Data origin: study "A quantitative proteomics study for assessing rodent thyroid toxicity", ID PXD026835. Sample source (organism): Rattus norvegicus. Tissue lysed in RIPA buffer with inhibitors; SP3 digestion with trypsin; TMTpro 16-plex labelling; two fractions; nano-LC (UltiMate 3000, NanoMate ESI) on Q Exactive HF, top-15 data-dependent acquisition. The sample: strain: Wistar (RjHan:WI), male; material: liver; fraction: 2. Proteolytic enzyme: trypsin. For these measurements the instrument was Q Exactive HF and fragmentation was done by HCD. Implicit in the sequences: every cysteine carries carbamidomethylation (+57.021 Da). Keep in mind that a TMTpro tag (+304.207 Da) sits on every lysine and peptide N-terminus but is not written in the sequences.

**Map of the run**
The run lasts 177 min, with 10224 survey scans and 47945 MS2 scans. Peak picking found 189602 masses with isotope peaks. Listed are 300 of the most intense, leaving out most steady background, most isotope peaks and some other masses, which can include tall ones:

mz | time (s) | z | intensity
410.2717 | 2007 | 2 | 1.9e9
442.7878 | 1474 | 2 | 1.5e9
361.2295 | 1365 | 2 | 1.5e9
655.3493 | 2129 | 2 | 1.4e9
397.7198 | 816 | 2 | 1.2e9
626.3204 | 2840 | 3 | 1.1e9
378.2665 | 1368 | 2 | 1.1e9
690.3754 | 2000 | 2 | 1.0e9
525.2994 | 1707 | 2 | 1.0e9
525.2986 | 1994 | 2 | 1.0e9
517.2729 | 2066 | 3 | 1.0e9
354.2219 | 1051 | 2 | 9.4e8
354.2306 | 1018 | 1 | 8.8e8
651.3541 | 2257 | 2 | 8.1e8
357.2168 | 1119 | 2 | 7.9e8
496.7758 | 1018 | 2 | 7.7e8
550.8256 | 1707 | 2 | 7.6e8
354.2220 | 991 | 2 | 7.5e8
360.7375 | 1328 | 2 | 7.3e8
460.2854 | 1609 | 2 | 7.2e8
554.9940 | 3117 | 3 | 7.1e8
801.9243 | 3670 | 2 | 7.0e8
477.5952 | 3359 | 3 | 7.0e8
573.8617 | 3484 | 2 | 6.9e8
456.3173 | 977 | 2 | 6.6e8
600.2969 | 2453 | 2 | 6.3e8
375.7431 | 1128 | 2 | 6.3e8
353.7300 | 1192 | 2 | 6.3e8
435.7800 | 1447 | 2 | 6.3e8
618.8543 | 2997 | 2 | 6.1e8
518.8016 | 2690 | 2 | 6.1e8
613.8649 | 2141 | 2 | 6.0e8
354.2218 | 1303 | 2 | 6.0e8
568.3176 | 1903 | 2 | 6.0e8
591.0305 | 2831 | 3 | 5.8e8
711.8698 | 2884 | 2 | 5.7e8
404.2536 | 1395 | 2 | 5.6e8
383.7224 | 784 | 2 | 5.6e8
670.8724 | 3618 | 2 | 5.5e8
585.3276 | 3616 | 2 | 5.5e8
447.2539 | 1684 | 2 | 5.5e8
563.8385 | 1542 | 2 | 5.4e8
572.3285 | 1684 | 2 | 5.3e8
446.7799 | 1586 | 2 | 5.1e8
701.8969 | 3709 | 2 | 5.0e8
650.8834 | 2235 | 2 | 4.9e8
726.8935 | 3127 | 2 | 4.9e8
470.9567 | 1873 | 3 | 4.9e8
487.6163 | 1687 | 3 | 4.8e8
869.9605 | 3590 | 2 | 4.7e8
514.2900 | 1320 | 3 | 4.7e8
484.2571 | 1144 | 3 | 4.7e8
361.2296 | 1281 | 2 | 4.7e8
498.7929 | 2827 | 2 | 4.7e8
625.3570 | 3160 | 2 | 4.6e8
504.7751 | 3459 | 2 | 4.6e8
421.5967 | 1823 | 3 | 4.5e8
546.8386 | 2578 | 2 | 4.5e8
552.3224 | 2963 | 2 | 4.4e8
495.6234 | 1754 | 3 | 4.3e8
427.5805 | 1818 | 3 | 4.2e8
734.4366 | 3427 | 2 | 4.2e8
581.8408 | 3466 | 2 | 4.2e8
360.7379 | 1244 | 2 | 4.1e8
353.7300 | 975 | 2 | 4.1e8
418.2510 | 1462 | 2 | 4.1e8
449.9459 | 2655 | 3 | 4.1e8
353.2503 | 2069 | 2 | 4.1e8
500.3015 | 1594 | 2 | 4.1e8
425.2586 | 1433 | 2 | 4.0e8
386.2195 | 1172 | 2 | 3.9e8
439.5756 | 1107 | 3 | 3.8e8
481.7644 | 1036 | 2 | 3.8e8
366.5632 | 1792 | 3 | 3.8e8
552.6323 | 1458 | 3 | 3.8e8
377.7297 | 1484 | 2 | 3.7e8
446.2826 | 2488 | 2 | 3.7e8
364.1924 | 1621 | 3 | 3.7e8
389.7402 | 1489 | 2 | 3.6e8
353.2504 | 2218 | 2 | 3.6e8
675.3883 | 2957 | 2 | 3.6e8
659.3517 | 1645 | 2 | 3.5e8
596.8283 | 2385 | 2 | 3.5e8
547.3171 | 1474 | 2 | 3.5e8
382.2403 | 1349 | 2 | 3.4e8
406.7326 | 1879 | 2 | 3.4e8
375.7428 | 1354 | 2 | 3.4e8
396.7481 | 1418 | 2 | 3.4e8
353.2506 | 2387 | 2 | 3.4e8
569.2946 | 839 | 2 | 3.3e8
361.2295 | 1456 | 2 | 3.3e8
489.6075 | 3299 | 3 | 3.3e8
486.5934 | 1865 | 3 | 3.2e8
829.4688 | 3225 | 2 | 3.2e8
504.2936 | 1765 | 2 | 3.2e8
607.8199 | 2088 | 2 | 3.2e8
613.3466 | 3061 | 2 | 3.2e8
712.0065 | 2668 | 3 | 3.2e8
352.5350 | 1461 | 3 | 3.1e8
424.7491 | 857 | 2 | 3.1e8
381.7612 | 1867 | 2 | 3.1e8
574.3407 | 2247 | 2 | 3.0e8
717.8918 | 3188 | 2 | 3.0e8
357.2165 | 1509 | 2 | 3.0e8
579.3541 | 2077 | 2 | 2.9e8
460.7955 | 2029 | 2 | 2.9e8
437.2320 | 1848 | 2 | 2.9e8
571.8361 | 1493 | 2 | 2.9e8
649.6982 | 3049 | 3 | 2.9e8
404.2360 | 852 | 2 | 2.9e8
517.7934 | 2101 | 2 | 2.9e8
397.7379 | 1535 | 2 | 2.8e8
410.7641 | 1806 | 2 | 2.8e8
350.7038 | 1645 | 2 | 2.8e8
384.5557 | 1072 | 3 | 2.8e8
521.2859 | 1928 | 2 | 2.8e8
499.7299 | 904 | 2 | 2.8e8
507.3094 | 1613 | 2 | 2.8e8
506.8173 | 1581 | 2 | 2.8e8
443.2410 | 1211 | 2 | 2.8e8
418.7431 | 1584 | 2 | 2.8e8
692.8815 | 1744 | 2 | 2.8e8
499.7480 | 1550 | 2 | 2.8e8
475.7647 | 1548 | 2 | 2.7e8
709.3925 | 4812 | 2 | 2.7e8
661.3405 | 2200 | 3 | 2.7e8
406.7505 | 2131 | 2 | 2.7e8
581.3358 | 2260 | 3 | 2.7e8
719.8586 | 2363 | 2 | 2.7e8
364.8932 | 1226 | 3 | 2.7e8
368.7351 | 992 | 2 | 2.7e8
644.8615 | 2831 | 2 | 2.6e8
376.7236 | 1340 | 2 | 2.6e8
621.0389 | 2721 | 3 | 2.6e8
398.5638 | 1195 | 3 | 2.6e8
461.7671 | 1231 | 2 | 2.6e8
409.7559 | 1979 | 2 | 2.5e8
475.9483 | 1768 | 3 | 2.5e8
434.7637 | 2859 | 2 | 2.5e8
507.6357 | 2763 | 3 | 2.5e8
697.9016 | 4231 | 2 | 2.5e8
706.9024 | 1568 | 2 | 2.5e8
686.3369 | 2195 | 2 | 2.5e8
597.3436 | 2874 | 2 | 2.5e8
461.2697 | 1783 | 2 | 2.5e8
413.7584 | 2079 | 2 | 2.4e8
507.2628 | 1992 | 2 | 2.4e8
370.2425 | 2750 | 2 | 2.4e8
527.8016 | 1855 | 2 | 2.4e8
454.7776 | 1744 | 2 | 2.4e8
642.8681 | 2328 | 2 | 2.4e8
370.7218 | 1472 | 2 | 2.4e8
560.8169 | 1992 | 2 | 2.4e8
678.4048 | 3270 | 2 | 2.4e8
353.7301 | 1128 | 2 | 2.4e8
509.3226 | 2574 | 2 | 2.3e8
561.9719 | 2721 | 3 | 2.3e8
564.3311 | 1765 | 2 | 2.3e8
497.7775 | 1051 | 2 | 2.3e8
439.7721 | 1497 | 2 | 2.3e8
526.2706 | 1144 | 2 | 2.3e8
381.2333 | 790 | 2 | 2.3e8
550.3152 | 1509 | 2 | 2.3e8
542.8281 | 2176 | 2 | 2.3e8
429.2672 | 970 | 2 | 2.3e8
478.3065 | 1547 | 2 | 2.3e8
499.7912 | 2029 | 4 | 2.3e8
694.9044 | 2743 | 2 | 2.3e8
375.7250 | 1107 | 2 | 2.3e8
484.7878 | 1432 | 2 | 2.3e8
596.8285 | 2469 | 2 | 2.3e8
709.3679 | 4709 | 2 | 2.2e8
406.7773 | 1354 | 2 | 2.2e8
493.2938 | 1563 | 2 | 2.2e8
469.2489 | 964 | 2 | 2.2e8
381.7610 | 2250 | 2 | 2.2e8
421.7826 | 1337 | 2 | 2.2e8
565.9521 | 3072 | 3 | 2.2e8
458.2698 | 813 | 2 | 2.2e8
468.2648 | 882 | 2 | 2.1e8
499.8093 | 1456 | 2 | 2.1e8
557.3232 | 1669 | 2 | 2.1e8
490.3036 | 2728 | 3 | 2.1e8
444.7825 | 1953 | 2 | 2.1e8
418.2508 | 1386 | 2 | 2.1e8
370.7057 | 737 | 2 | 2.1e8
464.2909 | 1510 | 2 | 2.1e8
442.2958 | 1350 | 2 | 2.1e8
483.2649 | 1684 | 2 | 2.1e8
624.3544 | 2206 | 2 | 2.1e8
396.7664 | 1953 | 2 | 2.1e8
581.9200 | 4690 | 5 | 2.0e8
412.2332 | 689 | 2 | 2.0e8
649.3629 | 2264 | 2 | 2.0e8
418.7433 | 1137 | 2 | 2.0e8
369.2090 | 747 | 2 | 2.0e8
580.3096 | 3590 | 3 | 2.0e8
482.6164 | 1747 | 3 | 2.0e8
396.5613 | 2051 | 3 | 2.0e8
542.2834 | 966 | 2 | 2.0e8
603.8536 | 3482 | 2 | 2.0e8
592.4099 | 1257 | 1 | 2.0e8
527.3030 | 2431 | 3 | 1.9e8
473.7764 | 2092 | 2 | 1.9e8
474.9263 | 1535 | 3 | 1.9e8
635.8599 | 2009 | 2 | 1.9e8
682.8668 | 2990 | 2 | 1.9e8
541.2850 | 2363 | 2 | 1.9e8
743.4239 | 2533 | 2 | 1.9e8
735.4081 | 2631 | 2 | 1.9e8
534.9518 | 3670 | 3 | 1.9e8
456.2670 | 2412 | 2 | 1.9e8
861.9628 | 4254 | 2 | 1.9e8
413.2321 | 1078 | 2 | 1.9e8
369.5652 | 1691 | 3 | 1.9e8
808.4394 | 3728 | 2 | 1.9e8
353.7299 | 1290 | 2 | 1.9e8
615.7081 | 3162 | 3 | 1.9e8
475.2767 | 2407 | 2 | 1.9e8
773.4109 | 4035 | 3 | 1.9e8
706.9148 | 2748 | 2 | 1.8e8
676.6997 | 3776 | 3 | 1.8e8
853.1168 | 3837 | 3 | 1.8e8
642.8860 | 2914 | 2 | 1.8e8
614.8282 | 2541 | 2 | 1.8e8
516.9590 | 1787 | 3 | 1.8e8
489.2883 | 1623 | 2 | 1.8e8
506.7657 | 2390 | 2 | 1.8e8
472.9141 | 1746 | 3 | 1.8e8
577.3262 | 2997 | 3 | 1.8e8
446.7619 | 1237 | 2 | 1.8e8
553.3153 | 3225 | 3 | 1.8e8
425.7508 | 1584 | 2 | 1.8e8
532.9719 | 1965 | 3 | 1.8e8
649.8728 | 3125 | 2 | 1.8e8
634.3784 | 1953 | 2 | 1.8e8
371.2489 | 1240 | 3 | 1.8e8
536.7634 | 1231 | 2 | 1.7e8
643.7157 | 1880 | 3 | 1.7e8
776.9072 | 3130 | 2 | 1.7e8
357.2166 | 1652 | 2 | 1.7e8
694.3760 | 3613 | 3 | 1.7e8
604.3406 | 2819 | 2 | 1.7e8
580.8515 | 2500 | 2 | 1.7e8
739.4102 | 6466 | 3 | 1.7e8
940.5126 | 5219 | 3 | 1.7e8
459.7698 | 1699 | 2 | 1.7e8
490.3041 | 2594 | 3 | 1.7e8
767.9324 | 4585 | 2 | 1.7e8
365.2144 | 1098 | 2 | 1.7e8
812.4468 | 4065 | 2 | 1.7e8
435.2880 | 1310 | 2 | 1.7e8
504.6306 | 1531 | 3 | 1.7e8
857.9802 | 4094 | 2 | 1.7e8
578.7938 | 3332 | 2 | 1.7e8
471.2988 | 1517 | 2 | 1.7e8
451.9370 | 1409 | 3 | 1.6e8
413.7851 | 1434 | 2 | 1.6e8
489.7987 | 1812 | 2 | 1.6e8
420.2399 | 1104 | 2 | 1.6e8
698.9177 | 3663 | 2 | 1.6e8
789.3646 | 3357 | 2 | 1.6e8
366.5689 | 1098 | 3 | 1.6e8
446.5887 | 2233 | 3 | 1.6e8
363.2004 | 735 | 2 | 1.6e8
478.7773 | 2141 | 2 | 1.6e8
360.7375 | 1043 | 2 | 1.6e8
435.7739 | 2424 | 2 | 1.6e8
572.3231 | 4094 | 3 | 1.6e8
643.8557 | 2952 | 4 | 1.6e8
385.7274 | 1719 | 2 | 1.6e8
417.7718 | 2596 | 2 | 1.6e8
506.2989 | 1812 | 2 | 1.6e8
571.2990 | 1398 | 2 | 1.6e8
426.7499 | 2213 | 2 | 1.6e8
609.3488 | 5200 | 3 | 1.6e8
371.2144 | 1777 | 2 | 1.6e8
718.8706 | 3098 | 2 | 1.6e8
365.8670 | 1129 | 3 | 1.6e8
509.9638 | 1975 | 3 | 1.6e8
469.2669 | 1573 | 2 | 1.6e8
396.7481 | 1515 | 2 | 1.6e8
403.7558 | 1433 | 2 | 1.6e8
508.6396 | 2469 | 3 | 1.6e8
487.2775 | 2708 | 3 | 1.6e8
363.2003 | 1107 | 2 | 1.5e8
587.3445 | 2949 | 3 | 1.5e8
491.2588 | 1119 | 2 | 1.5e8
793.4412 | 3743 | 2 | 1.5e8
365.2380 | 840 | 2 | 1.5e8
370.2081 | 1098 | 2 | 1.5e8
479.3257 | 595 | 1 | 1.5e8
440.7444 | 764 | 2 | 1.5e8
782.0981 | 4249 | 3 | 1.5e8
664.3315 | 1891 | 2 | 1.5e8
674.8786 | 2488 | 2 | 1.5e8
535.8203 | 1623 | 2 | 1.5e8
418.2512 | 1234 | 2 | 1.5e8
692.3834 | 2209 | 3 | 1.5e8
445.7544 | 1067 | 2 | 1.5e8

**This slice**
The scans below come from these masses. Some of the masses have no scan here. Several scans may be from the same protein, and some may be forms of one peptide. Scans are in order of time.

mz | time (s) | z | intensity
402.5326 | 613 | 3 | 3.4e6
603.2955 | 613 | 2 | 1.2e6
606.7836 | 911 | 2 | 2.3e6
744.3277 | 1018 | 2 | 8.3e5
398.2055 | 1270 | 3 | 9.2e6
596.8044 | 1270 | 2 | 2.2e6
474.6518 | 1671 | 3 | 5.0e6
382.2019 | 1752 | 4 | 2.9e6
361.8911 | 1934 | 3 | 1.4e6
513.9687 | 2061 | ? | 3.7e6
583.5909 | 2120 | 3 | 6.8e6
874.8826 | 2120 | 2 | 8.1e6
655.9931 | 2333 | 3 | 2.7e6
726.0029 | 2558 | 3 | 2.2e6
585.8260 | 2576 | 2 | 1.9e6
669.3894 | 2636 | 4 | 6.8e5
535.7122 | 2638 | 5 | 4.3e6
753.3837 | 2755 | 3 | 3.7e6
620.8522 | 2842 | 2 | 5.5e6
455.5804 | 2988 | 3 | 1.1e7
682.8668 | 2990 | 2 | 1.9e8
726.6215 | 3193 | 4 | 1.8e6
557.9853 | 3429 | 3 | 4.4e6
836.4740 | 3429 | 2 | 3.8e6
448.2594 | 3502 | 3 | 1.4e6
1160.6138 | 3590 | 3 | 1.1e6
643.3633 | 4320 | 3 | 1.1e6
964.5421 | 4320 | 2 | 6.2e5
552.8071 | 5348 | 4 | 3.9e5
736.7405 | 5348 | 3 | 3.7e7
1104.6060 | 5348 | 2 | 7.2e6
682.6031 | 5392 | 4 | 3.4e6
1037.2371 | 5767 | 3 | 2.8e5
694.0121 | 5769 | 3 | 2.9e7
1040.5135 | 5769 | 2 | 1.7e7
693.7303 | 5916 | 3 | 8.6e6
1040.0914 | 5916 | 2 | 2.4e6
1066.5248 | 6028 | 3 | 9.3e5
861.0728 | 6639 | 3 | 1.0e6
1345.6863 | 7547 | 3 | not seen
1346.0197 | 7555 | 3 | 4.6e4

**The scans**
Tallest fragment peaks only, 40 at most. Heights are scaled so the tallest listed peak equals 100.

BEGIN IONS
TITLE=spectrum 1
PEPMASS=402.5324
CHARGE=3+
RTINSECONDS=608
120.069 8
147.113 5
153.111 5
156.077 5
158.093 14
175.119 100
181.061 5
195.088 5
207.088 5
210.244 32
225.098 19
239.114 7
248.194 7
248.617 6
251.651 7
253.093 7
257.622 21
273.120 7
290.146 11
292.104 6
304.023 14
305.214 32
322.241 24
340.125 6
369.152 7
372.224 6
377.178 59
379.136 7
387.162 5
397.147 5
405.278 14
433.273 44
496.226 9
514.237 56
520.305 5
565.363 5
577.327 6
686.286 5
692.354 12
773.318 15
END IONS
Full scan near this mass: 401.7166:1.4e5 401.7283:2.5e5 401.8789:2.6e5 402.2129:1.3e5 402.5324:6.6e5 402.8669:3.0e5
Best hit: QSGDHSDR
Posterior probability: 99%
Source protein: Acyl-coenzyme A oxidase (Acox3, A0ABK0M3X4)
Identified fragments: y1 = 175.119, y2 = 290.146, y3 = 377.178, y4 = 514.237, y4^2 = 257.622, y6 = 686.286, y7 = 773.318, y7^2 = 387.162, b1 = 433.273, b2 = 520.305, b3 = 577.327, b4 = 692.354, y1-NH3 = 158.093, y2-NH3 = 273.120, y4-H2O = 496.226, y4-H2O^2 = 248.617, a1 = 405.278, internal HS-H2O = 207.088, internal HS = 225.098, internal DH = 253.093, internal DHS = 340.125, internal SGDH = 397.147, tag ion = 305.214

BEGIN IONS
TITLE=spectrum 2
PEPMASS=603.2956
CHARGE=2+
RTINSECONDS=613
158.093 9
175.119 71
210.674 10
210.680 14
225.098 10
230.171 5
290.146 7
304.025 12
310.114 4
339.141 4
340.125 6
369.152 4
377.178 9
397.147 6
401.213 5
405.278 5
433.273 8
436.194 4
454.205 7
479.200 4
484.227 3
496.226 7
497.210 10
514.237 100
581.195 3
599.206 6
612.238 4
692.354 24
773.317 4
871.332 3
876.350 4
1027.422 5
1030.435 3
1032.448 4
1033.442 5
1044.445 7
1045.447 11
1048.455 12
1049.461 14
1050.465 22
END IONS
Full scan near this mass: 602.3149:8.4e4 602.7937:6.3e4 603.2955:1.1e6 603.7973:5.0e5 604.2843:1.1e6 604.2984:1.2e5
Same neutral mass as scan 1, at another charge and at about the same time. Shared peaks include scan 1's b1, b4, y1, y2, y3, y4 and y7.
Best hit: QSGDHSDR
Posterior probability: 99%
Source protein: Acyl-coenzyme A oxidase (Acox3, A0ABK0M3X4)
Identified fragments: y1 = 175.119, y2 = 290.146, y3 = 377.178, y4 = 514.237, y7 = 773.317, b1 = 433.273, b4 = 692.354, y1-NH3 = 158.093, y4-H2O = 496.226, y4-NH3 = 497.210, y5-NH3 = 612.238, a1 = 405.278, internal HS = 225.098, internal GDH = 310.114, internal DHS = 340.125, internal SGDH = 397.147

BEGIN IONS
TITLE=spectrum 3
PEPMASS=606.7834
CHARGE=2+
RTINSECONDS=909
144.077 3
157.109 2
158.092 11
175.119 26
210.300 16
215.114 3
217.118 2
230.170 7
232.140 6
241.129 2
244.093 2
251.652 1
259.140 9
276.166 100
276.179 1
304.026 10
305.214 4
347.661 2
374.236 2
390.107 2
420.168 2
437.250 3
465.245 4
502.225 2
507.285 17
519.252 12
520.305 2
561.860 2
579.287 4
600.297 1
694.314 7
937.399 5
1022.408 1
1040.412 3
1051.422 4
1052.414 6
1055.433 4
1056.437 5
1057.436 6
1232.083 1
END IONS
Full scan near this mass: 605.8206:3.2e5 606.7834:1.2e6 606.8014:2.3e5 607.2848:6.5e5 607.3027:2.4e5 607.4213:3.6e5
Best hit: CNDQDTR
Posterior probability: 99%
Source protein: Fibronectin (Fn1, P04937)
Identified fragments: y1 = 175.119, y2 = 276.166, y4 = 519.252, b1 = 465.245, b2 = 579.287, b3 = 694.314, b5 = 937.399, y1-H2O = 157.109, y1-NH3 = 158.092, y2-NH3 = 259.140, y4-NH3 = 502.225, a1 = 437.250, internal DQ = 244.093, tag ion = 305.214

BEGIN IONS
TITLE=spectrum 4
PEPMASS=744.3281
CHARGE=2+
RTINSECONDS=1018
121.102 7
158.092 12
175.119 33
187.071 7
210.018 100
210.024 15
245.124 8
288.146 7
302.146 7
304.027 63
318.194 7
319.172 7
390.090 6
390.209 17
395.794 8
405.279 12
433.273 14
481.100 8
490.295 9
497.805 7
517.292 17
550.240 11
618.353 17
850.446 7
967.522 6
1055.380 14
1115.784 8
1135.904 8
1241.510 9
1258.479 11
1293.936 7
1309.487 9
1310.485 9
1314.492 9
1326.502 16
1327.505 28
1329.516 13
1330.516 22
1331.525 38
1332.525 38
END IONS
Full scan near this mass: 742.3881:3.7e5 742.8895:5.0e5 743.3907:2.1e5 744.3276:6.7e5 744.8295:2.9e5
Best hit: QGQCCCAGSR
Posterior probability: 99%
Source protein: Aldehyde dehydrogenase, mitochondrial (Aldh2, P11884)
Identified fragments: y1 = 175.119, y3 = 319.172, y4 = 390.209, y5 = 550.240, y9 = 1055.380, b1 = 433.273, b2 = 490.295, b3 = 618.353, y1-NH3 = 158.092, y2-NH3 = 245.124, y3-NH3 = 302.146, a1 = 405.279, internal CCC = 481.100

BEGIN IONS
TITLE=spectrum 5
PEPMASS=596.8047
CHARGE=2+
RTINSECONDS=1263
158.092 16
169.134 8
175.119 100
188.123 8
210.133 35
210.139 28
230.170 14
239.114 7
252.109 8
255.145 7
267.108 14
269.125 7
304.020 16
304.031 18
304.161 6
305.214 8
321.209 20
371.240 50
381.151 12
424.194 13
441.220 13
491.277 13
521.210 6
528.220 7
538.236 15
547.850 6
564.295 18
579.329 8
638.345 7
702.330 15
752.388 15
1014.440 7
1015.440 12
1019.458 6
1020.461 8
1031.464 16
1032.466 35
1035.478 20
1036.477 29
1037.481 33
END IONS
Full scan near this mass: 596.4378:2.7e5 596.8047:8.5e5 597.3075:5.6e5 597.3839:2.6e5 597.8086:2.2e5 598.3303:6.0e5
Best hit: GEFNHER
Posterior probability: 98%
Source protein: Sodium/potassium-transporting ATPase subunit beta-1 (Atp1b1, P07340)
Identified fragments: y1 = 175.119, y2 = 304.161, y3 = 441.220, y5 = 702.330, b2 = 491.277, b3 = 638.345, b4 = 752.388, y1-NH3 = 158.092, y3-NH3 = 424.194, y4-NH3 = 538.236, internal NHE = 381.151, internal EFNH = 528.220, tag ion = 305.214

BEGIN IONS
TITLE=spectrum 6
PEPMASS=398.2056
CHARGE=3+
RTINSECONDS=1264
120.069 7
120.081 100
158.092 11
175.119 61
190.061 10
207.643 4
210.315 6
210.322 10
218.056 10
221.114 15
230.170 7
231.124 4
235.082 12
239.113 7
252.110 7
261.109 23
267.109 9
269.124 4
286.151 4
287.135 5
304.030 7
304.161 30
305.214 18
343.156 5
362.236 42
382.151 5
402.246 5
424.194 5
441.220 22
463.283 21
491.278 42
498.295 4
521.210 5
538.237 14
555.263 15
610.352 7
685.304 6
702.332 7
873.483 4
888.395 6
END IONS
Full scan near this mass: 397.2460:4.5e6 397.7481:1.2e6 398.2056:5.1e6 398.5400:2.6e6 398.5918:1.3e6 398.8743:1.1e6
Same neutral mass as scan 5, at another charge and at about the same time. The peaks in common include scan 5's b2, y1, y2, y3 and y5.
Best hit: GEFNHER
Posterior probability: 99%
Source protein: Sodium/potassium-transporting ATPase subunit beta-1 (Atp1b1, P07340)
Identified fragments: y1 = 175.119, y2 = 304.161, y3 = 441.220, y3^2 = 221.114, y4 = 555.263, y5 = 702.332, b1 = 362.236, b2 = 491.278, y1-NH3 = 158.092, y2-H2O = 286.151, y2-NH3 = 287.135, y3-NH3 = 424.194, y4-NH3 = 538.237, y5-NH3 = 685.304, y5-NH3^2 = 343.156, a2 = 463.283, a3 = 610.352, internal HE-CO = 239.113, internal NH = 252.110, internal HE = 267.109, imm F = 120.081, tag ion = 305.214

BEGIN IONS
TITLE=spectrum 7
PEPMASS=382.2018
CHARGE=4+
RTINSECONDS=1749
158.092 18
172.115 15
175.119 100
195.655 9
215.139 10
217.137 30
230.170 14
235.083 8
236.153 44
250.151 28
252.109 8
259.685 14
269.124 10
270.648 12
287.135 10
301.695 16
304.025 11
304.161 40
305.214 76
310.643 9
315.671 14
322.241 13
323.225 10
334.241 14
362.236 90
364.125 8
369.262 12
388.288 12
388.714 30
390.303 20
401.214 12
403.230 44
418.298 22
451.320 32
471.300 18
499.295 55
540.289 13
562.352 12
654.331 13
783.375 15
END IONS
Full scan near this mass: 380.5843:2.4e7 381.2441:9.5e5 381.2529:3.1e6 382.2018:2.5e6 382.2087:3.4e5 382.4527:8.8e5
Best hit: GHMLENHVER
Posterior probability: 99%
Source protein: Inter-alpha-trypsin inhibitor heavy chain H1 (Itih1, B2RYM3)
Identified fragments: y1 = 175.119, y2 = 304.161, y3 = 403.230, y4 = 540.289, y4^2 = 270.648, y5 = 654.331, y6 = 783.375, b1 = 362.236, b2 = 499.295, b2^2 = 250.151, b3^2 = 315.671, y1-NH3 = 158.092, y2-NH3 = 287.135, a1 = 334.241, a2 = 471.300, internal NH = 252.109, tag ion = 305.214

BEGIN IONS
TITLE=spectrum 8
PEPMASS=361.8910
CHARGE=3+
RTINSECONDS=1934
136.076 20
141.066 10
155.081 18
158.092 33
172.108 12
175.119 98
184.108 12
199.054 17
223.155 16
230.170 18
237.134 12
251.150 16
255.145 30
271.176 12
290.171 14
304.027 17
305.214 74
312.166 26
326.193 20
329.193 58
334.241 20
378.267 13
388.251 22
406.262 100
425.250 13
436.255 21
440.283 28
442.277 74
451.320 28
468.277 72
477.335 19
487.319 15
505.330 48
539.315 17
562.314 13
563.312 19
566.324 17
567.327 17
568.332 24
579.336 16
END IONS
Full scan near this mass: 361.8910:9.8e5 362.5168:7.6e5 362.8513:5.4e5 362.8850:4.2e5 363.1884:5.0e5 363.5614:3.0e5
Best hit: HVTLGPR
Posterior probability: 65%
Source protein: Synemin (Synm, G3V9G5), if the peptide is right
Identified fragments: y1 = 175.119, y3 = 329.193, b1 = 442.277, b2^2 = 271.176, y1-NH3 = 158.092, y2-NH3 = 255.145, y3-NH3 = 312.166, y4-NH3 = 425.250, tag ion = 305.214

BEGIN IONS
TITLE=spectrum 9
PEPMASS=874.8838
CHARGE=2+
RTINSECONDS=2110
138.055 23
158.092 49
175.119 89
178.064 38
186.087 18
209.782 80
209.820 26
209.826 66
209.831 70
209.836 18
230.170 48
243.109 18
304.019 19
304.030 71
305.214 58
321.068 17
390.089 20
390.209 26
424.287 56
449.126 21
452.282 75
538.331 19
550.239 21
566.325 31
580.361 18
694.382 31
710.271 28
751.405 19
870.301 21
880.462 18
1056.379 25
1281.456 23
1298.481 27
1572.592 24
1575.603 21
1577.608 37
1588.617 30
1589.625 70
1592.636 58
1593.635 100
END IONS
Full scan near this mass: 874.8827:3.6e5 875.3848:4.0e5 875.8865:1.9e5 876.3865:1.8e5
Relative to scan 4, the neutral mass is about 261.11 Da heavier. Recurring here: that scan's y1, y4 and y5. Shifted by that mass: scan 4's b1 to 694.382 (b3 here), b2 to 751.405 (b4 here).
Best hit: FNQGQCCCAGSR
Posterior probability: 99%
Source protein: Aldehyde dehydrogenase, mitochondrial (Aldh2, P11884)
Identified fragments: y1 = 175.119, y4 = 390.209, y5 = 550.239, y6 = 710.271, y7 = 870.301, b1 = 452.282, b2 = 566.325, b3 = 694.382, b4 = 751.405, y1-NH3 = 158.092, a1 = 424.287, a2 = 538.331, internal QCC = 449.126, tag ion = 305.214

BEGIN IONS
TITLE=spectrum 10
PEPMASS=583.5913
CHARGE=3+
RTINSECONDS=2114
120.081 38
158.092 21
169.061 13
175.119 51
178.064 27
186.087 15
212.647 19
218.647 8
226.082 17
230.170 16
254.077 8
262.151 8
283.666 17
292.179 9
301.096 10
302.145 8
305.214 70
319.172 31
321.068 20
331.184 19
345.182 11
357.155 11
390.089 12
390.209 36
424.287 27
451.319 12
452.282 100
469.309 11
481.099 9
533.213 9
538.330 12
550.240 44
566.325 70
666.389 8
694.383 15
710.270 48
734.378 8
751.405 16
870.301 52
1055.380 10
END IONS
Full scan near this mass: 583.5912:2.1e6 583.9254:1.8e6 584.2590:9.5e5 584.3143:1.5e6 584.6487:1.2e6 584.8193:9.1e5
The same neutral mass as scan 9, at another charge and at about the same time. Shared peaks include scan 9's b2, b3, b4, y1, y4, y5, y6 and y7.
Best hit: FNQGQCCCAGSR
Posterior probability: 99%
Source protein: Aldehyde dehydrogenase, mitochondrial (Aldh2, P11884)
Identified fragments: y1 = 175.119, y2 = 262.151, y3 = 319.172, y4 = 390.209, y5 = 550.240, y6 = 710.270, y7 = 870.301, y9 = 1055.380, b1 = 452.282, b2 = 566.325, b3 = 694.383, b4 = 751.405, y1-NH3 = 158.092, y3-NH3 = 302.145, y5-NH3 = 533.213, b4-NH3 = 734.378, a1 = 424.287, a2 = 538.330, a3 = 666.389, internal QG = 186.087, internal CC = 321.068, internal CCC = 481.099, imm F = 120.081, tag ion = 305.214

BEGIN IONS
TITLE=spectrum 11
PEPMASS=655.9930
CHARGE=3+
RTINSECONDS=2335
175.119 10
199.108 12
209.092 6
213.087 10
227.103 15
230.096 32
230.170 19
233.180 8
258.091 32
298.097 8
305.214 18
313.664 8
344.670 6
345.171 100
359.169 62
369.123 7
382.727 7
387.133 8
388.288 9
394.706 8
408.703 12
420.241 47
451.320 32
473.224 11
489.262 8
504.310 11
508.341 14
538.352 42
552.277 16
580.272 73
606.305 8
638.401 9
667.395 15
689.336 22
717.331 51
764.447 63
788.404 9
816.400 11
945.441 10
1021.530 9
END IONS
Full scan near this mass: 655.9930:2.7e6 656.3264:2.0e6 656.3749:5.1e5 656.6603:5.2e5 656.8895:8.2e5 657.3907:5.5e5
Best hit: DCHVEPCPESK
Posterior probability: 99%
Source protein: Endoplasmic reticulum oxidoreductase 1 beta (Ero1b, A0ABK0LSA5)
Identified fragments: y1 = 451.320, y2 = 538.352, y3 = 667.395, y4 = 764.447, y4^2 = 382.727, y6 = 1021.530, b1 = 420.241, b2 = 580.272, b3 = 717.331, b3^2 = 359.169, b4 = 816.400, b4^2 = 408.703, b5 = 945.441, b5^2 = 473.224, a2 = 552.277, a3 = 689.336, a4 = 788.404, internal EP-CO = 199.108, internal EP-H2O = 209.092, internal EP = 227.103, internal PC-CO = 230.096, internal PC = 258.091, internal CH = 298.097, internal EPC-H2O = 369.123, internal EPC = 387.133, tag ion = 305.214

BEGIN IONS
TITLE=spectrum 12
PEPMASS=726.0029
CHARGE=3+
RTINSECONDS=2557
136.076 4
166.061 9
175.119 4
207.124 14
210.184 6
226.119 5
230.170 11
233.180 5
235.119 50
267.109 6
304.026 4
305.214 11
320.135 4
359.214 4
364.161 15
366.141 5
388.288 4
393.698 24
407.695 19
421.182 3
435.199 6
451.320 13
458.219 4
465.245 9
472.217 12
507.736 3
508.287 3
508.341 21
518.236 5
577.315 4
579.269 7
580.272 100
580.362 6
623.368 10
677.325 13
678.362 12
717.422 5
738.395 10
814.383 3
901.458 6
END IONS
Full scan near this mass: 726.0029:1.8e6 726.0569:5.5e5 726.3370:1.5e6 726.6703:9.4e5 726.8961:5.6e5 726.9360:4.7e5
Best hit: CDPHEATCYDDGK
Posterior probability: 99%
Source protein: Fibronectin (Fn1, P04937)
Identified fragments: y1 = 451.320, y2 = 508.341, y3 = 623.368, y4 = 738.395, y5 = 901.458, b1 = 465.245, b2 = 580.272, b3 = 677.325, b4 = 814.383, b4^2 = 407.695, b5^2 = 472.217, b6^2 = 507.736, internal PH-CO = 207.124, internal PH = 235.119, internal HE = 267.109, internal PHE = 364.161, internal PHEA = 435.199, imm Y = 136.076, tag ion = 305.214

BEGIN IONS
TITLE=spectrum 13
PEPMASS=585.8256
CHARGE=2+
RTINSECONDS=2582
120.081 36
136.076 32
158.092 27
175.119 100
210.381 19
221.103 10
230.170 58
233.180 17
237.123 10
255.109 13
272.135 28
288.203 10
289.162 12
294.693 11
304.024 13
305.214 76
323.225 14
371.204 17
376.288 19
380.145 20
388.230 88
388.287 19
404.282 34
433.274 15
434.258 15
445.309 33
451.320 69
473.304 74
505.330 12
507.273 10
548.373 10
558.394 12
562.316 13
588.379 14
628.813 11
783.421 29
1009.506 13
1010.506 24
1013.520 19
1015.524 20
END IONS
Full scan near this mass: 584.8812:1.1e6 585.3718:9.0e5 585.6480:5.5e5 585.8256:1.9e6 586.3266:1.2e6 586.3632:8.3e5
Best hit: VTYDVNR
Posterior probability: 99%
Source protein: Inter-alpha-trypsin inhibitor heavy chain H1 (Itih1, B2RYM3)
Identified fragments: y1 = 175.119, y2 = 289.162, y3 = 388.230, b1 = 404.282, b2 = 505.330, b4 = 783.421, y1-NH3 = 158.092, y2-NH3 = 272.135, y3-NH3 = 371.204, a1 = 376.288, internal TYD = 380.145, imm Y = 136.076, tag ion = 305.214

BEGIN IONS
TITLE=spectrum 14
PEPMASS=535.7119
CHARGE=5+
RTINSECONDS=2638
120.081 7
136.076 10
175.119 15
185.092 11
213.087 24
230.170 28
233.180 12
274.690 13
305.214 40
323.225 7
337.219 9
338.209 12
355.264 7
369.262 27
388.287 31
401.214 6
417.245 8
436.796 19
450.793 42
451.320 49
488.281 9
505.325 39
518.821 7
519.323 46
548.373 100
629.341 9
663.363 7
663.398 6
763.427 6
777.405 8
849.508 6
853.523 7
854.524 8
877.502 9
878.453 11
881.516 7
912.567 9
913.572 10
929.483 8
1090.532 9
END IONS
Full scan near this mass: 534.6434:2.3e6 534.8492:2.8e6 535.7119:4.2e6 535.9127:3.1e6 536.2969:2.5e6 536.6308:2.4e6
Best hit: KYHPDTNKDDPK
Posterior probability: 99%
Source protein: DnaJ homolog subfamily A member 3, mitochondrial (Dnaja3, A6K4R9)
Identified fragments: y1 = 451.320, y2 = 548.373, y2^2 = 274.690, y3 = 663.398, b1^2 = 369.262, b2^2 = 450.793, b3^2 = 519.323, b5^3 = 417.245, internal PD-CO = 185.092, internal PD = 213.087, internal KDD = 663.363, internal DTNK = 763.427, internal NKDD = 777.405, imm Y = 136.076, tag ion = 305.214

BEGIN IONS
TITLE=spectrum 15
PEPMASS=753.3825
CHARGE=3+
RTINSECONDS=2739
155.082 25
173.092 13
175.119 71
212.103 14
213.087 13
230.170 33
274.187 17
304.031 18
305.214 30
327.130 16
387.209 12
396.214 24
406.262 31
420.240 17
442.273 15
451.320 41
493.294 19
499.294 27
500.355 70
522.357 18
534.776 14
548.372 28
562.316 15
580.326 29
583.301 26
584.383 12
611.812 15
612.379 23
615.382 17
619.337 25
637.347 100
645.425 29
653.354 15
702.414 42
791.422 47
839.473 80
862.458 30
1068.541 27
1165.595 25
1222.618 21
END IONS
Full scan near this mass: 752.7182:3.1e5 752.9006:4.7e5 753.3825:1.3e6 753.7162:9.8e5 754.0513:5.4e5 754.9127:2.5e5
Best hit: TSSGPGASSGPGGDHSDLIVR
Posterior probability: 99%
Source protein: a variant or close relative of Elongation factor 1-delta (Eef1d, Q68FR9)
Identified fragments: y1 = 175.119, y2 = 274.187, y4 = 500.355, y5 = 615.382, y6 = 702.414, y7 = 839.473, y7^2 = 420.240, y10 = 1068.541, y10^2 = 534.776, y11 = 1165.595, y11^2 = 583.301, y12 = 1222.618, y12^2 = 611.812, b1 = 406.262, b2 = 493.294, b3 = 580.326, b4 = 637.347, b6 = 791.422, b7 = 862.458, b3-H2O = 562.316, b4-H2O = 619.337, internal GP = 155.082, internal GPG = 212.103, internal PGGD = 327.130, tag ion = 305.214

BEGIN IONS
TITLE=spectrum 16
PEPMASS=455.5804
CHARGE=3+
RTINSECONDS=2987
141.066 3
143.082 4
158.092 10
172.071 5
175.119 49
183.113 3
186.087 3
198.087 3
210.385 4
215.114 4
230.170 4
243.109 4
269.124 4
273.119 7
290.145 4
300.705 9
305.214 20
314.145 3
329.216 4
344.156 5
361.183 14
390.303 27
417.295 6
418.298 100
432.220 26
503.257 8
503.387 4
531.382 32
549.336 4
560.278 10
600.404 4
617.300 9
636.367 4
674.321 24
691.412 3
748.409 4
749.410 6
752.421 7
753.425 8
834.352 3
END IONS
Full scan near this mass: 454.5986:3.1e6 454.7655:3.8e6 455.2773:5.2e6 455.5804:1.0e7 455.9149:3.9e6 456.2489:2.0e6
Best hit: LLCGGGAAADR
Posterior probability: 99%
Source protein: Aldehyde dehydrogenase, mitochondrial (Aldh2, P11884)
Identified fragments: y1 = 175.119, y2 = 290.145, y3 = 361.183, y4 = 432.220, y5 = 503.257, y6 = 560.278, y7 = 617.300, y8 = 674.321, y9 = 834.352, b1 = 418.298, b2 = 531.382, b3 = 691.412, y1-NH3 = 158.092, y2-NH3 = 273.119, y3-NH3 = 344.156, a1 = 390.303, a2 = 503.387, internal AA = 143.082, internal GGG = 172.071, internal GGA = 186.087, internal GGGA = 243.109, tag ion = 305.214

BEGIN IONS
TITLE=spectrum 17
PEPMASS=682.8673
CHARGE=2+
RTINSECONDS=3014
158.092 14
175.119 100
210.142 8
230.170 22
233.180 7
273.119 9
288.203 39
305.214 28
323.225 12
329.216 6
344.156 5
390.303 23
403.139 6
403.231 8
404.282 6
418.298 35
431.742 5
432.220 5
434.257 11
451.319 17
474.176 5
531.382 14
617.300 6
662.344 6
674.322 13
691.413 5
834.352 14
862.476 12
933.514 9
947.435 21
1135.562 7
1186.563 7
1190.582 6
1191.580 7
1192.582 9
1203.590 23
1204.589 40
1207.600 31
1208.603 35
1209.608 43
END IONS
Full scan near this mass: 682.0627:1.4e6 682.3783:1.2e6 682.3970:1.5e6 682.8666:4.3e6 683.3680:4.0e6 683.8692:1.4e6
The same neutral mass as scan 16, in a different charge state and at about the same time. Shared peaks include that scan's b1, b2, b3, y1, y4, y7, y8 and y9.
Best hit: LLCGGGAAADR
Posterior probability: 99%
Source protein: Aldehyde dehydrogenase, mitochondrial (Aldh2, P11884)
Identified fragments: y1 = 175.119, y4 = 432.220, y7 = 617.300, y8 = 674.322, y9 = 834.352, y10 = 947.435, b1 = 418.298, b2 = 531.382, b3 = 691.413, b6 = 862.476, b7 = 933.514, y1-NH3 = 158.092, y2-NH3 = 273.119, y3-NH3 = 344.156, a1 = 390.303, tag ion = 305.214

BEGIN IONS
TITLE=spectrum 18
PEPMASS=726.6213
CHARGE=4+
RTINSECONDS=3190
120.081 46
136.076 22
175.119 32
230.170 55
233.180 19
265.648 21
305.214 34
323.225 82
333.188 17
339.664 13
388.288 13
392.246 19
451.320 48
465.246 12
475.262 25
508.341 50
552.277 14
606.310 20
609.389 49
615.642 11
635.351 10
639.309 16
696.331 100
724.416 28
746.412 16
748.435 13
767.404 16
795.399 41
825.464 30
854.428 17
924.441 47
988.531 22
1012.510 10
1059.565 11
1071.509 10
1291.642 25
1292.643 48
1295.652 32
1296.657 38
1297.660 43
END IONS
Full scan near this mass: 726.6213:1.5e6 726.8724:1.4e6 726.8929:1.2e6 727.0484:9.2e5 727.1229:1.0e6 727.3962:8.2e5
Best hit: none found

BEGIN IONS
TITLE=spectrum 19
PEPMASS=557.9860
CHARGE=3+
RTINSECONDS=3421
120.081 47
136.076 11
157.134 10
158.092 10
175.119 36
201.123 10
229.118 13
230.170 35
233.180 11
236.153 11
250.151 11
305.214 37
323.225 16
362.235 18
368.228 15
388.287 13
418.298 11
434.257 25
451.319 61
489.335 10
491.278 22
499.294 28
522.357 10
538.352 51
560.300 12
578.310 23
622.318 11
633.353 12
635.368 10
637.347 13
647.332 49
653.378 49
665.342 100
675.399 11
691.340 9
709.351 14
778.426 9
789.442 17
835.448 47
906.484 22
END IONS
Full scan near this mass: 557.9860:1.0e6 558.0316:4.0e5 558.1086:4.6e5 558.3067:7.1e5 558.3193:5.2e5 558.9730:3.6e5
Best hit: EGSSIGAIDSK
Posterior probability: 99%
Source protein: Citrate synthase, mitochondrial (Cs, Q8VHF5)
Identified fragments: y1 = 451.319, y2 = 538.352, y3 = 653.378, b1 = 434.257, b2 = 491.278, b3 = 578.310, b4 = 665.342, b5 = 778.426, b6 = 835.448, b7 = 906.484, y3-H2O = 635.368, b3-H2O = 560.300, b4-H2O = 647.332, a4 = 637.347, internal SI = 201.123, internal ID = 229.118, tag ion = 305.214

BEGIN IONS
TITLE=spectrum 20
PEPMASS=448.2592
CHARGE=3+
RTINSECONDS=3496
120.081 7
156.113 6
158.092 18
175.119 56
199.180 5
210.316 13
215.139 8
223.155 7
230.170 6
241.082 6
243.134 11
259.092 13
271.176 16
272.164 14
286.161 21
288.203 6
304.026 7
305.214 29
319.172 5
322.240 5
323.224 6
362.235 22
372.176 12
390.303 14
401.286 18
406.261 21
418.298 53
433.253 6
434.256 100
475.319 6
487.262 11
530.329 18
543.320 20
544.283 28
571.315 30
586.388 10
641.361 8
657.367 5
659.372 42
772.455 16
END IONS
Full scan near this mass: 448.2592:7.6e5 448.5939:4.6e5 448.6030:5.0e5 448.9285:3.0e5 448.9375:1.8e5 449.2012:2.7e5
Best hit: EHIEELLR
Posterior probability: 99%
Source protein: COP9 signalosome complex subunit 2 (Cops2, P61203)
Identified fragments: y1 = 175.119, y2 = 288.203, y3 = 401.286, y4 = 530.329, y5 = 659.372, y6 = 772.455, b1 = 434.256, b2 = 571.315, b2^2 = 286.161, y1-NH3 = 158.092, y2-NH3 = 271.176, y5-H2O = 641.361, a1 = 406.261, a2 = 543.320, internal IE-CO = 215.139, internal EE-H2O = 241.082, internal IE = 243.134, internal EE = 259.092, internal IEE = 372.176, tag ion = 305.214

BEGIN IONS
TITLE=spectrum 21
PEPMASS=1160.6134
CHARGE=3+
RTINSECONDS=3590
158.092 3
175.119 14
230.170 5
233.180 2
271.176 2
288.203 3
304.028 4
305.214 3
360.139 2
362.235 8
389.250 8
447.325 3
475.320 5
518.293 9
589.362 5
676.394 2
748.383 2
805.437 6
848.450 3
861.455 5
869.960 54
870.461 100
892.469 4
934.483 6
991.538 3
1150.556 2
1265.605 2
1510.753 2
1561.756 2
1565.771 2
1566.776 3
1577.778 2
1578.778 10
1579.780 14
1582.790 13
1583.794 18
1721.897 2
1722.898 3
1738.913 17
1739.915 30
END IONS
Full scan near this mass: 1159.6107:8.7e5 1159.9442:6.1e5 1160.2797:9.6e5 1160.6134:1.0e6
Best hit: unknown

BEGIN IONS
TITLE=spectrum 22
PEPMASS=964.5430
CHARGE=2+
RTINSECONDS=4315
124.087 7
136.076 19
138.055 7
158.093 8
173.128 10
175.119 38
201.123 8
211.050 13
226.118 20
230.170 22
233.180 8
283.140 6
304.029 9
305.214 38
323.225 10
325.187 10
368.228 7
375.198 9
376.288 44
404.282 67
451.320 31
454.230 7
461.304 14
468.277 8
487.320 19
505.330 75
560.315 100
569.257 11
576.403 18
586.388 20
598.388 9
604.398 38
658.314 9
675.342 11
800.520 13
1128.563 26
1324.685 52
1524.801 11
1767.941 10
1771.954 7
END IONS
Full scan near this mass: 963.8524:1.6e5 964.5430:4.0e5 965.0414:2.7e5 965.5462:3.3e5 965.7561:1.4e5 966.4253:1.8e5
Best hit: VTVPVPAGVEDGQTVR
Posterior probability: 90%
Source protein: DnaJ homolog subfamily A member 3, mitochondrial (Dnaja3, A6K4R9)
Identified fragments: y1 = 175.119, y5 = 560.315, y6 = 675.342, y11 = 1128.563, y13 = 1324.685, y15 = 1524.801, b1 = 404.282, b2 = 505.330, b3 = 604.398, b5 = 800.520, y1-NH3 = 158.093, y6-NH3 = 658.314, b2-H2O = 487.320, b3-H2O = 586.388, a1 = 376.288, a3 = 576.403, internal TV-CO = 173.128, internal TV = 201.123, internal PAG = 226.118, internal VPAG = 325.187, internal PAGVE = 454.230, internal PAGVED = 569.257, tag ion = 305.214

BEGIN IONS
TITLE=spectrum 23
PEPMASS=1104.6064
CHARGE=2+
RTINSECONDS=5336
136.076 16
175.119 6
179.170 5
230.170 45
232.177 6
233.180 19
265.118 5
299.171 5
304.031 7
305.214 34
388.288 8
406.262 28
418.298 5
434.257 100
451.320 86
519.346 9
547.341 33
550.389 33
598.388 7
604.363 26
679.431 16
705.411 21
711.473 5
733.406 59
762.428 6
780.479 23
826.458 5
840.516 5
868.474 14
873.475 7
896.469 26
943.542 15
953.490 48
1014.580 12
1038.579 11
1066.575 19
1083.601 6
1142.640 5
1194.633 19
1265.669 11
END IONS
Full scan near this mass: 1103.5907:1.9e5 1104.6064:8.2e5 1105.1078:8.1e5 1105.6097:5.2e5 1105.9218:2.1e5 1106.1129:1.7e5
Best hit: ELGEYGLQAYTEVK
Posterior probability: 99%
Source protein: Aldehyde dehydrogenase, mitochondrial (Aldh2, P11884)
Identified fragments: y1 = 451.320, y2 = 550.389, y3 = 679.431, y4 = 780.479, y5 = 943.542, y6 = 1014.580, y7 = 1142.640, b1 = 434.257, b2 = 547.341, b3 = 604.363, b4 = 733.406, b5 = 896.469, b6 = 953.490, b7 = 1066.575, b8 = 1194.633, b9 = 1265.669, a1 = 406.262, a2 = 519.346, a4 = 705.411, a5 = 868.474, a7 = 1038.579, internal YT = 265.118, internal GLQ = 299.171, imm Y = 136.076, tag ion = 305.214

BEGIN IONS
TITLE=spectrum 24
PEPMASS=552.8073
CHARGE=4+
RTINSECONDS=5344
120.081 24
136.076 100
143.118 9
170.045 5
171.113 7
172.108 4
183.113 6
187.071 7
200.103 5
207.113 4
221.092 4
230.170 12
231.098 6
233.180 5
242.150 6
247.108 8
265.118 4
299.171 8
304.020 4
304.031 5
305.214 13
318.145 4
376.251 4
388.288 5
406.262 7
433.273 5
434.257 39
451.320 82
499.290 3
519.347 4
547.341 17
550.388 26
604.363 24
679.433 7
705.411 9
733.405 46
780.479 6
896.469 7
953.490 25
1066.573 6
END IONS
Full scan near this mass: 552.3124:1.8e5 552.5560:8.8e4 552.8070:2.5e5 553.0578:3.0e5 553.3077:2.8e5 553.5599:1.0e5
The same neutral mass as scan 23, in a different charge state and at about the same time. The peaks in common include that scan's b4, b5, b6, b7, y1, y2, y3 and y4.
Best hit: ELGEYGLQAYTEVK
Posterior probability: 99%
Source protein: Aldehyde dehydrogenase, mitochondrial (Aldh2, P11884)
Identified fragments: y1 = 451.320, y2 = 550.388, y3 = 679.433, y4 = 780.479, b1 = 434.257, b2 = 547.341, b3 = 604.363, b4 = 733.405, b5 = 896.469, b6 = 953.490, b7 = 1066.573, a1 = 406.262, a2 = 519.347, a4 = 705.411, internal LG-CO = 143.118, internal LG = 171.113, internal QA-CO = 172.108, internal GE = 187.071, internal QA = 200.103, internal YG = 221.092, internal TE = 231.098, internal LQ = 242.150, internal YT-H2O = 247.108, internal YT = 265.118, internal GLQ = 299.171, imm Y = 136.076, tag ion = 305.214

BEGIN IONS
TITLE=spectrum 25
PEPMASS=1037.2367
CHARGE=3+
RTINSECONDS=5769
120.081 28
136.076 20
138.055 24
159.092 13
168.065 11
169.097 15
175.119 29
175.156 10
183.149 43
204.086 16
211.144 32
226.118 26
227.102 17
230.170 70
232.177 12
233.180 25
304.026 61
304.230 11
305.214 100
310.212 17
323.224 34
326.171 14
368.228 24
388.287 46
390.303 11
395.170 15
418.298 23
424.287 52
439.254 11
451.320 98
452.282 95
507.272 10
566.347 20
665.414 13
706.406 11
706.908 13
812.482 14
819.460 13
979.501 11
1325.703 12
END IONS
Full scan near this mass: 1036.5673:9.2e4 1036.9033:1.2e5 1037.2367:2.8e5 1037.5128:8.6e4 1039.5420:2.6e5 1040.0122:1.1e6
Best hit: none found

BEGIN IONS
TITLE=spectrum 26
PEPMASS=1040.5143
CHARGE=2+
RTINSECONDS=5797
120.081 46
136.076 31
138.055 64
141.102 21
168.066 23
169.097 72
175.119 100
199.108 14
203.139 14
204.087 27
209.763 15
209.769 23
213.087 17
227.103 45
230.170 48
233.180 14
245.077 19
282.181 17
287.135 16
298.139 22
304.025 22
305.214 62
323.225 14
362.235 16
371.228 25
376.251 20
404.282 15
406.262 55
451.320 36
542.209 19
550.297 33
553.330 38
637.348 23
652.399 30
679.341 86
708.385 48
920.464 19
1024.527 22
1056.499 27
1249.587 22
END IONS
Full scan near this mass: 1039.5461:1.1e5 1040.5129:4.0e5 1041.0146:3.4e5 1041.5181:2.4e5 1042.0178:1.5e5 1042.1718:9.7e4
Best hit: TFVQEDVYDEFVER
Posterior probability: 99%
Source protein: Aldehyde dehydrogenase, mitochondrial (Aldh2, P11884)
Identified fragments: y1 = 175.119, y4 = 550.297, y5 = 679.341, y8 = 1056.499, b1 = 406.262, b2 = 553.330, b3 = 652.399, b6 = 1024.527, y2-NH3 = 287.135, imm F = 120.081, imm Y = 136.076, tag ion = 305.214

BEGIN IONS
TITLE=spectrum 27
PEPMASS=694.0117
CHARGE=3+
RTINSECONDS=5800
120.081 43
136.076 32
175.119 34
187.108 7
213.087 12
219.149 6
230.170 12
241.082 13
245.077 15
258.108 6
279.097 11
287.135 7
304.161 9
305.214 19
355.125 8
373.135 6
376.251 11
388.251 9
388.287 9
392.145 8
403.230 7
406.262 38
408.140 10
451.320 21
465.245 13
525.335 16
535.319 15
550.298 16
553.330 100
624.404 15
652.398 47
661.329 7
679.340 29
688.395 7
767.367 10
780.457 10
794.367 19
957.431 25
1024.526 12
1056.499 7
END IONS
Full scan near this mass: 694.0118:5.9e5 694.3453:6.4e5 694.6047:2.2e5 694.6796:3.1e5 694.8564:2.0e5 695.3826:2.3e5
The same neutral mass as scan 26, in a different charge state and at about the same time. The peaks in common include that scan's b1, b2, b3, b6, y1, y4, y5 and y8.
Best hit: TFVQEDVYDEFVER
Posterior probability: 99%
Source protein: Aldehyde dehydrogenase, mitochondrial (Aldh2, P11884)
Identified fragments: y1 = 175.119, y2 = 304.161, y3 = 403.230, y4 = 550.298, y5 = 679.340, y6 = 794.367, y7 = 957.431, y8 = 1056.499, b1 = 406.262, b2 = 553.330, b3 = 652.398, b4 = 780.457, b6 = 1024.526, y2-NH3 = 287.135, y5-H2O = 661.329, b2-H2O = 535.319, a2 = 525.335, a3 = 624.404, internal ED = 245.077, internal QE = 258.108, internal YD = 279.097, internal QED-H2O = 355.125, internal QED = 373.135, internal DEF = 392.145, internal YDE = 408.140, imm F = 120.081, imm Y = 136.076, tag ion = 305.214

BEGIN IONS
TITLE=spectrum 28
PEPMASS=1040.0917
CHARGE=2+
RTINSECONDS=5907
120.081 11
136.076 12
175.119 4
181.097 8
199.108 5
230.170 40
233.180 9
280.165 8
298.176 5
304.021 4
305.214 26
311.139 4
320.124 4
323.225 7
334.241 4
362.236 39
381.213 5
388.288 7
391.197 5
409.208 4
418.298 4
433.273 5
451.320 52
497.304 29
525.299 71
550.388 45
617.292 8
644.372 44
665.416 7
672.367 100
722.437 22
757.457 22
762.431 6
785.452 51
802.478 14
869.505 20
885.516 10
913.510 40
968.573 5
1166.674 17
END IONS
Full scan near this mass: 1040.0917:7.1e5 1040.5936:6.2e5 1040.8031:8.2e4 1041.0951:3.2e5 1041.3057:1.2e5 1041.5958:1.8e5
Best hit: GYFIQPTVFGDVK
Posterior probability: 99%
Source protein: Aldehyde dehydrogenase, mitochondrial (Aldh2, P11884)
Identified fragments: y1 = 451.320, y2 = 550.388, y3 = 665.416, y4 = 722.437, y5 = 869.505, y6 = 968.573, y8 = 1166.674, b1 = 362.236, b2 = 525.299, b3 = 672.367, b4 = 785.452, b5 = 913.510, a1 = 334.241, a2 = 497.304, a3 = 644.372, a4 = 757.457, a5 = 885.516, internal PT-H2O = 181.097, internal PT = 199.108, internal PTV-H2O = 280.165, internal PTV = 298.176, internal YF = 311.139, internal FGD = 320.124, internal PTVFGD = 617.292, imm F = 120.081, imm Y = 136.076, tag ion = 305.214

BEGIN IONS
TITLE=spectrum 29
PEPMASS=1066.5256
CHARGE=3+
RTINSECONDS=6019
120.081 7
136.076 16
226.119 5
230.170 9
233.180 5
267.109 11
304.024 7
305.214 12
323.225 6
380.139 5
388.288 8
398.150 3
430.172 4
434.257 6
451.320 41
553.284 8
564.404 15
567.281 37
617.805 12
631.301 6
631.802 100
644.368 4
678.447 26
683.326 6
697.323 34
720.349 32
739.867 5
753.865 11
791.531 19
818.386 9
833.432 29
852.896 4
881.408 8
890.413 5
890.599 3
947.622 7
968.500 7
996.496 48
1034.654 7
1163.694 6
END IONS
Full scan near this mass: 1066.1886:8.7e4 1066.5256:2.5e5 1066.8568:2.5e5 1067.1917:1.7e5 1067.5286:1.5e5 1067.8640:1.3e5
Best hit: no reliable match

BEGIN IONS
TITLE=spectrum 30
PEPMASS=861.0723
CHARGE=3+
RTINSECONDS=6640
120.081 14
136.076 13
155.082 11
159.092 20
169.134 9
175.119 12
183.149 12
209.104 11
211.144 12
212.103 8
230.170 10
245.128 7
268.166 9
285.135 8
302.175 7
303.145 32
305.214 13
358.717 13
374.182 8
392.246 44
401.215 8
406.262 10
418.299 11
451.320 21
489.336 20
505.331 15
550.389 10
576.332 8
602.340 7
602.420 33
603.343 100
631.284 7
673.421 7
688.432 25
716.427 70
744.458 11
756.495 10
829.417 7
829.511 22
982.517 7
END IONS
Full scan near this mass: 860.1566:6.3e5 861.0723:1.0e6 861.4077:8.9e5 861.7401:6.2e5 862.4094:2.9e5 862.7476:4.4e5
Best hit: SPNIIMSDADMDWAVEQAHF
Posterior probability: 90%
Source protein: Aldehyde dehydrogenase, mitochondrial (Aldh2, P11884)
Identified fragments: y2 = 303.145, y3 = 374.182, y5 = 631.284, b1 = 392.246, b3 = 603.343, b4 = 716.427, b5 = 829.511, y2-H2O = 285.135, a4 = 688.432, internal AH = 209.104, internal PN = 212.103, imm F = 120.081, imm W = 159.092, tag ion = 305.214

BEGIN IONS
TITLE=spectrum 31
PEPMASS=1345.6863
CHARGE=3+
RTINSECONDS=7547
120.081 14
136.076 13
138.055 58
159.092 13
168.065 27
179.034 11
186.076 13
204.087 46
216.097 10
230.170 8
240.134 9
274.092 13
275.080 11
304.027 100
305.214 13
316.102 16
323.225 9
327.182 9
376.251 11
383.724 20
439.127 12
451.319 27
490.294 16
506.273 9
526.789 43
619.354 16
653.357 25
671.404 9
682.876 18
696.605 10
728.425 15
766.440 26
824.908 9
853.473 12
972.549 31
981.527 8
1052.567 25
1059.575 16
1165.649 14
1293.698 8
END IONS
Best hit: ANYLSQALQAGTVWINCYDVFGAQSPFGGYK picked at isotope +1
Posterior probability: 90%
Source protein: Aldehyde dehydrogenase, mitochondrial (Aldh2, P11884)
Identified fragments: y1 = 451.319, y3 = 671.404, y4 = 728.425, y6 = 972.549, y7 = 1059.575, b1 = 376.251, b2 = 490.294, b3 = 653.357, b4 = 766.440, b5 = 853.473, b6 = 981.527, b7 = 1052.567, b8 = 1165.649, b9 = 1293.698, internal CYD = 439.127, imm F = 120.081, imm Y = 136.076, imm W = 159.092, tag ion = 305.214

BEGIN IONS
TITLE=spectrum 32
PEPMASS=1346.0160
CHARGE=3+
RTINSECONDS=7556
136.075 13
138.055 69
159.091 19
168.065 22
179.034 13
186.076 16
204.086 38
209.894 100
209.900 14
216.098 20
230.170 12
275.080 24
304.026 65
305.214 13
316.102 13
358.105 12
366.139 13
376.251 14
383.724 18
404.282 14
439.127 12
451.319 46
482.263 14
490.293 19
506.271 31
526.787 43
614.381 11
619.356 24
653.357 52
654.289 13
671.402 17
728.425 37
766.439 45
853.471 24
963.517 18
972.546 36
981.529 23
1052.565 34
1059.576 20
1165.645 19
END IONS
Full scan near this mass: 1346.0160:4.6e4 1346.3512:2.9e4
Best hit: ANYLSQALQAGTVWIN(deam)CYDVFGAQSPFGGYK picked at isotope +1
Posterior probability: 50%
Lower-ranked matches: ANYLSQALQAGTVWINCYDVFGAQSPFGGYK picked at isotope +2, probability 15%; ANYLSQALQ(deam)AGTVWINCYDVFGAQSPFGGYK picked at isotope +1, probability 10%; ANYLSQALQAGTVWINCYDVFGAQ(deam)SPFGGYK picked at isotope +1, probability 10%
The extra dalton could be deamidation or an isotope peak.
Source protein: Aldehyde dehydrogenase, mitochondrial (Aldh2, P11884)
Identified fragments, taking the likeliest candidate: y1 = 451.319, y2 = 614.381, y3 = 671.402, y4 = 728.425, y6 = 972.546, y7 = 1059.576, b1 = 376.251, b2 = 490.293, b3 = 653.357, b4 = 766.439, b5 = 853.471, b6 = 981.529, b7 = 1052.565, b8 = 1165.645, b6-H2O = 963.517, internal SQ = 216.098, internal N(deam)CY = 439.127, imm Y = 136.075, imm W = 159.091, tag ion = 305.214

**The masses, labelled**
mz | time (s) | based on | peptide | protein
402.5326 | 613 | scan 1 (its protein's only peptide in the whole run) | QSGDHSDR | Acox3 (rests on one peptide)
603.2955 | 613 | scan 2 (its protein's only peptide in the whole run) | QSGDHSDR | Acox3 (rests on one peptide)
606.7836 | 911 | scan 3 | CNDQDTR | Fn1
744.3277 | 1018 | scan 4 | QGQCCCAGSR | Aldh2
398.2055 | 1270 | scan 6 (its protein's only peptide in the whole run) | GEFNHER | Atp1b1 (rests on one peptide)
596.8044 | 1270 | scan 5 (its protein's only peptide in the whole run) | GEFNHER | Atp1b1 (rests on one peptide)
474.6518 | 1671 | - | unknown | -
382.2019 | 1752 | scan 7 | GHMLENHVER | Itih1
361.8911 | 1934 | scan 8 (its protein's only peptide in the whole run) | HVTLGPR (uncertain) | Synm, if the peptide is right (rests on one peptide)
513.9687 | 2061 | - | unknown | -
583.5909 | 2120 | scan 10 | FNQGQCCCAGSR | Aldh2
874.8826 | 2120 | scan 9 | FNQGQCCCAGSR | Aldh2
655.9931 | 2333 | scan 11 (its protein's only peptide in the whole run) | DCHVEPCPESK | Ero1b (rests on one peptide)
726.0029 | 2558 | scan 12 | CDPHEATCYDDGK | Fn1
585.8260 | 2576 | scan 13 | VTYDVNR | Itih1
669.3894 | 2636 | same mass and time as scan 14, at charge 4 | KYHPDTNKDDPK | Dnaja3
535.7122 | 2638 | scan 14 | KYHPDTNKDDPK | Dnaja3
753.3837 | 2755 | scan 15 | TSSGPGASSGPGGDHSDLIVR | a variant or close relative of Eef1d
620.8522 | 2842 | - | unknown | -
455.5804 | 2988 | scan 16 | LLCGGGAAADR | Aldh2
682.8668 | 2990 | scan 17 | LLCGGGAAADR | Aldh2
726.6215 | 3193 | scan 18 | unknown | -
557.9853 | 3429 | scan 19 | EGSSIGAIDSK | Cs
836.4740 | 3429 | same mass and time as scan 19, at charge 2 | EGSSIGAIDSK | Cs
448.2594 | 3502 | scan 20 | EHIEELLR | Cops2
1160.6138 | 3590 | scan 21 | unknown | -
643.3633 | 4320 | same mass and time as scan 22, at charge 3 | VTVPVPAGVEDGQTVR | Dnaja3
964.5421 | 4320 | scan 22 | VTVPVPAGVEDGQTVR | Dnaja3
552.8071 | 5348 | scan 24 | ELGEYGLQAYTEVK | Aldh2
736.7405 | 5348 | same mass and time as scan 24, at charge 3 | ELGEYGLQAYTEVK | Aldh2
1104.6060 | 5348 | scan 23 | ELGEYGLQAYTEVK | Aldh2
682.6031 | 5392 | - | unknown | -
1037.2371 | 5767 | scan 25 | unknown | -
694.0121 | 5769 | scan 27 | TFVQEDVYDEFVER | Aldh2
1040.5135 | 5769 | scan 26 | TFVQEDVYDEFVER | Aldh2
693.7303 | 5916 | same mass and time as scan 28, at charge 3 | GYFIQPTVFGDVK | Aldh2
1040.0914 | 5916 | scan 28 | GYFIQPTVFGDVK | Aldh2
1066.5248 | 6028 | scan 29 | unknown | -
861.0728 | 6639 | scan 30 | SPNIIMSDADMDWAVEQAHF | Aldh2
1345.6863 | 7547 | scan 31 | ANYLSQALQAGTVWINCYDVFGAQSPFGGYK picked at isotope +1 | Aldh2
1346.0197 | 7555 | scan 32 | ANYLSQALQAGTVWIN(deam)CYDVFGAQSPFGGYK picked at isotope +1 (uncertain) | Aldh2

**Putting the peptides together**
- Scans 3 and 12: 2 peptides of Fibronectin (Fn1, P04937). These scans cover residues 232-238 and 2378-2390 of its 2477 residues.
- Scans 4, 9, 10, 16, 17, 23, 24, 26, 27, 28, 30, 31 and 32: 8 peptides of Aldehyde dehydrogenase, mitochondrial (Aldh2, P11884). These scans cover residues 292-311, 315-340, 386-409, 458-488 and 495-508 of its 519 residues.
- Scans 7 and 13: 2 peptides of Inter-alpha-trypsin inhibitor heavy chain H1 (Itih1, B2RYM3). These scans cover residues 252-258 and 549-558 of its 904 residues.
- Scans 14 and 22: 2 peptides of DnaJ homolog subfamily A member 3, mitochondrial (Dnaja3, A6K4R9). These scans cover residues 119-130 and 304-319 of its 480 residues.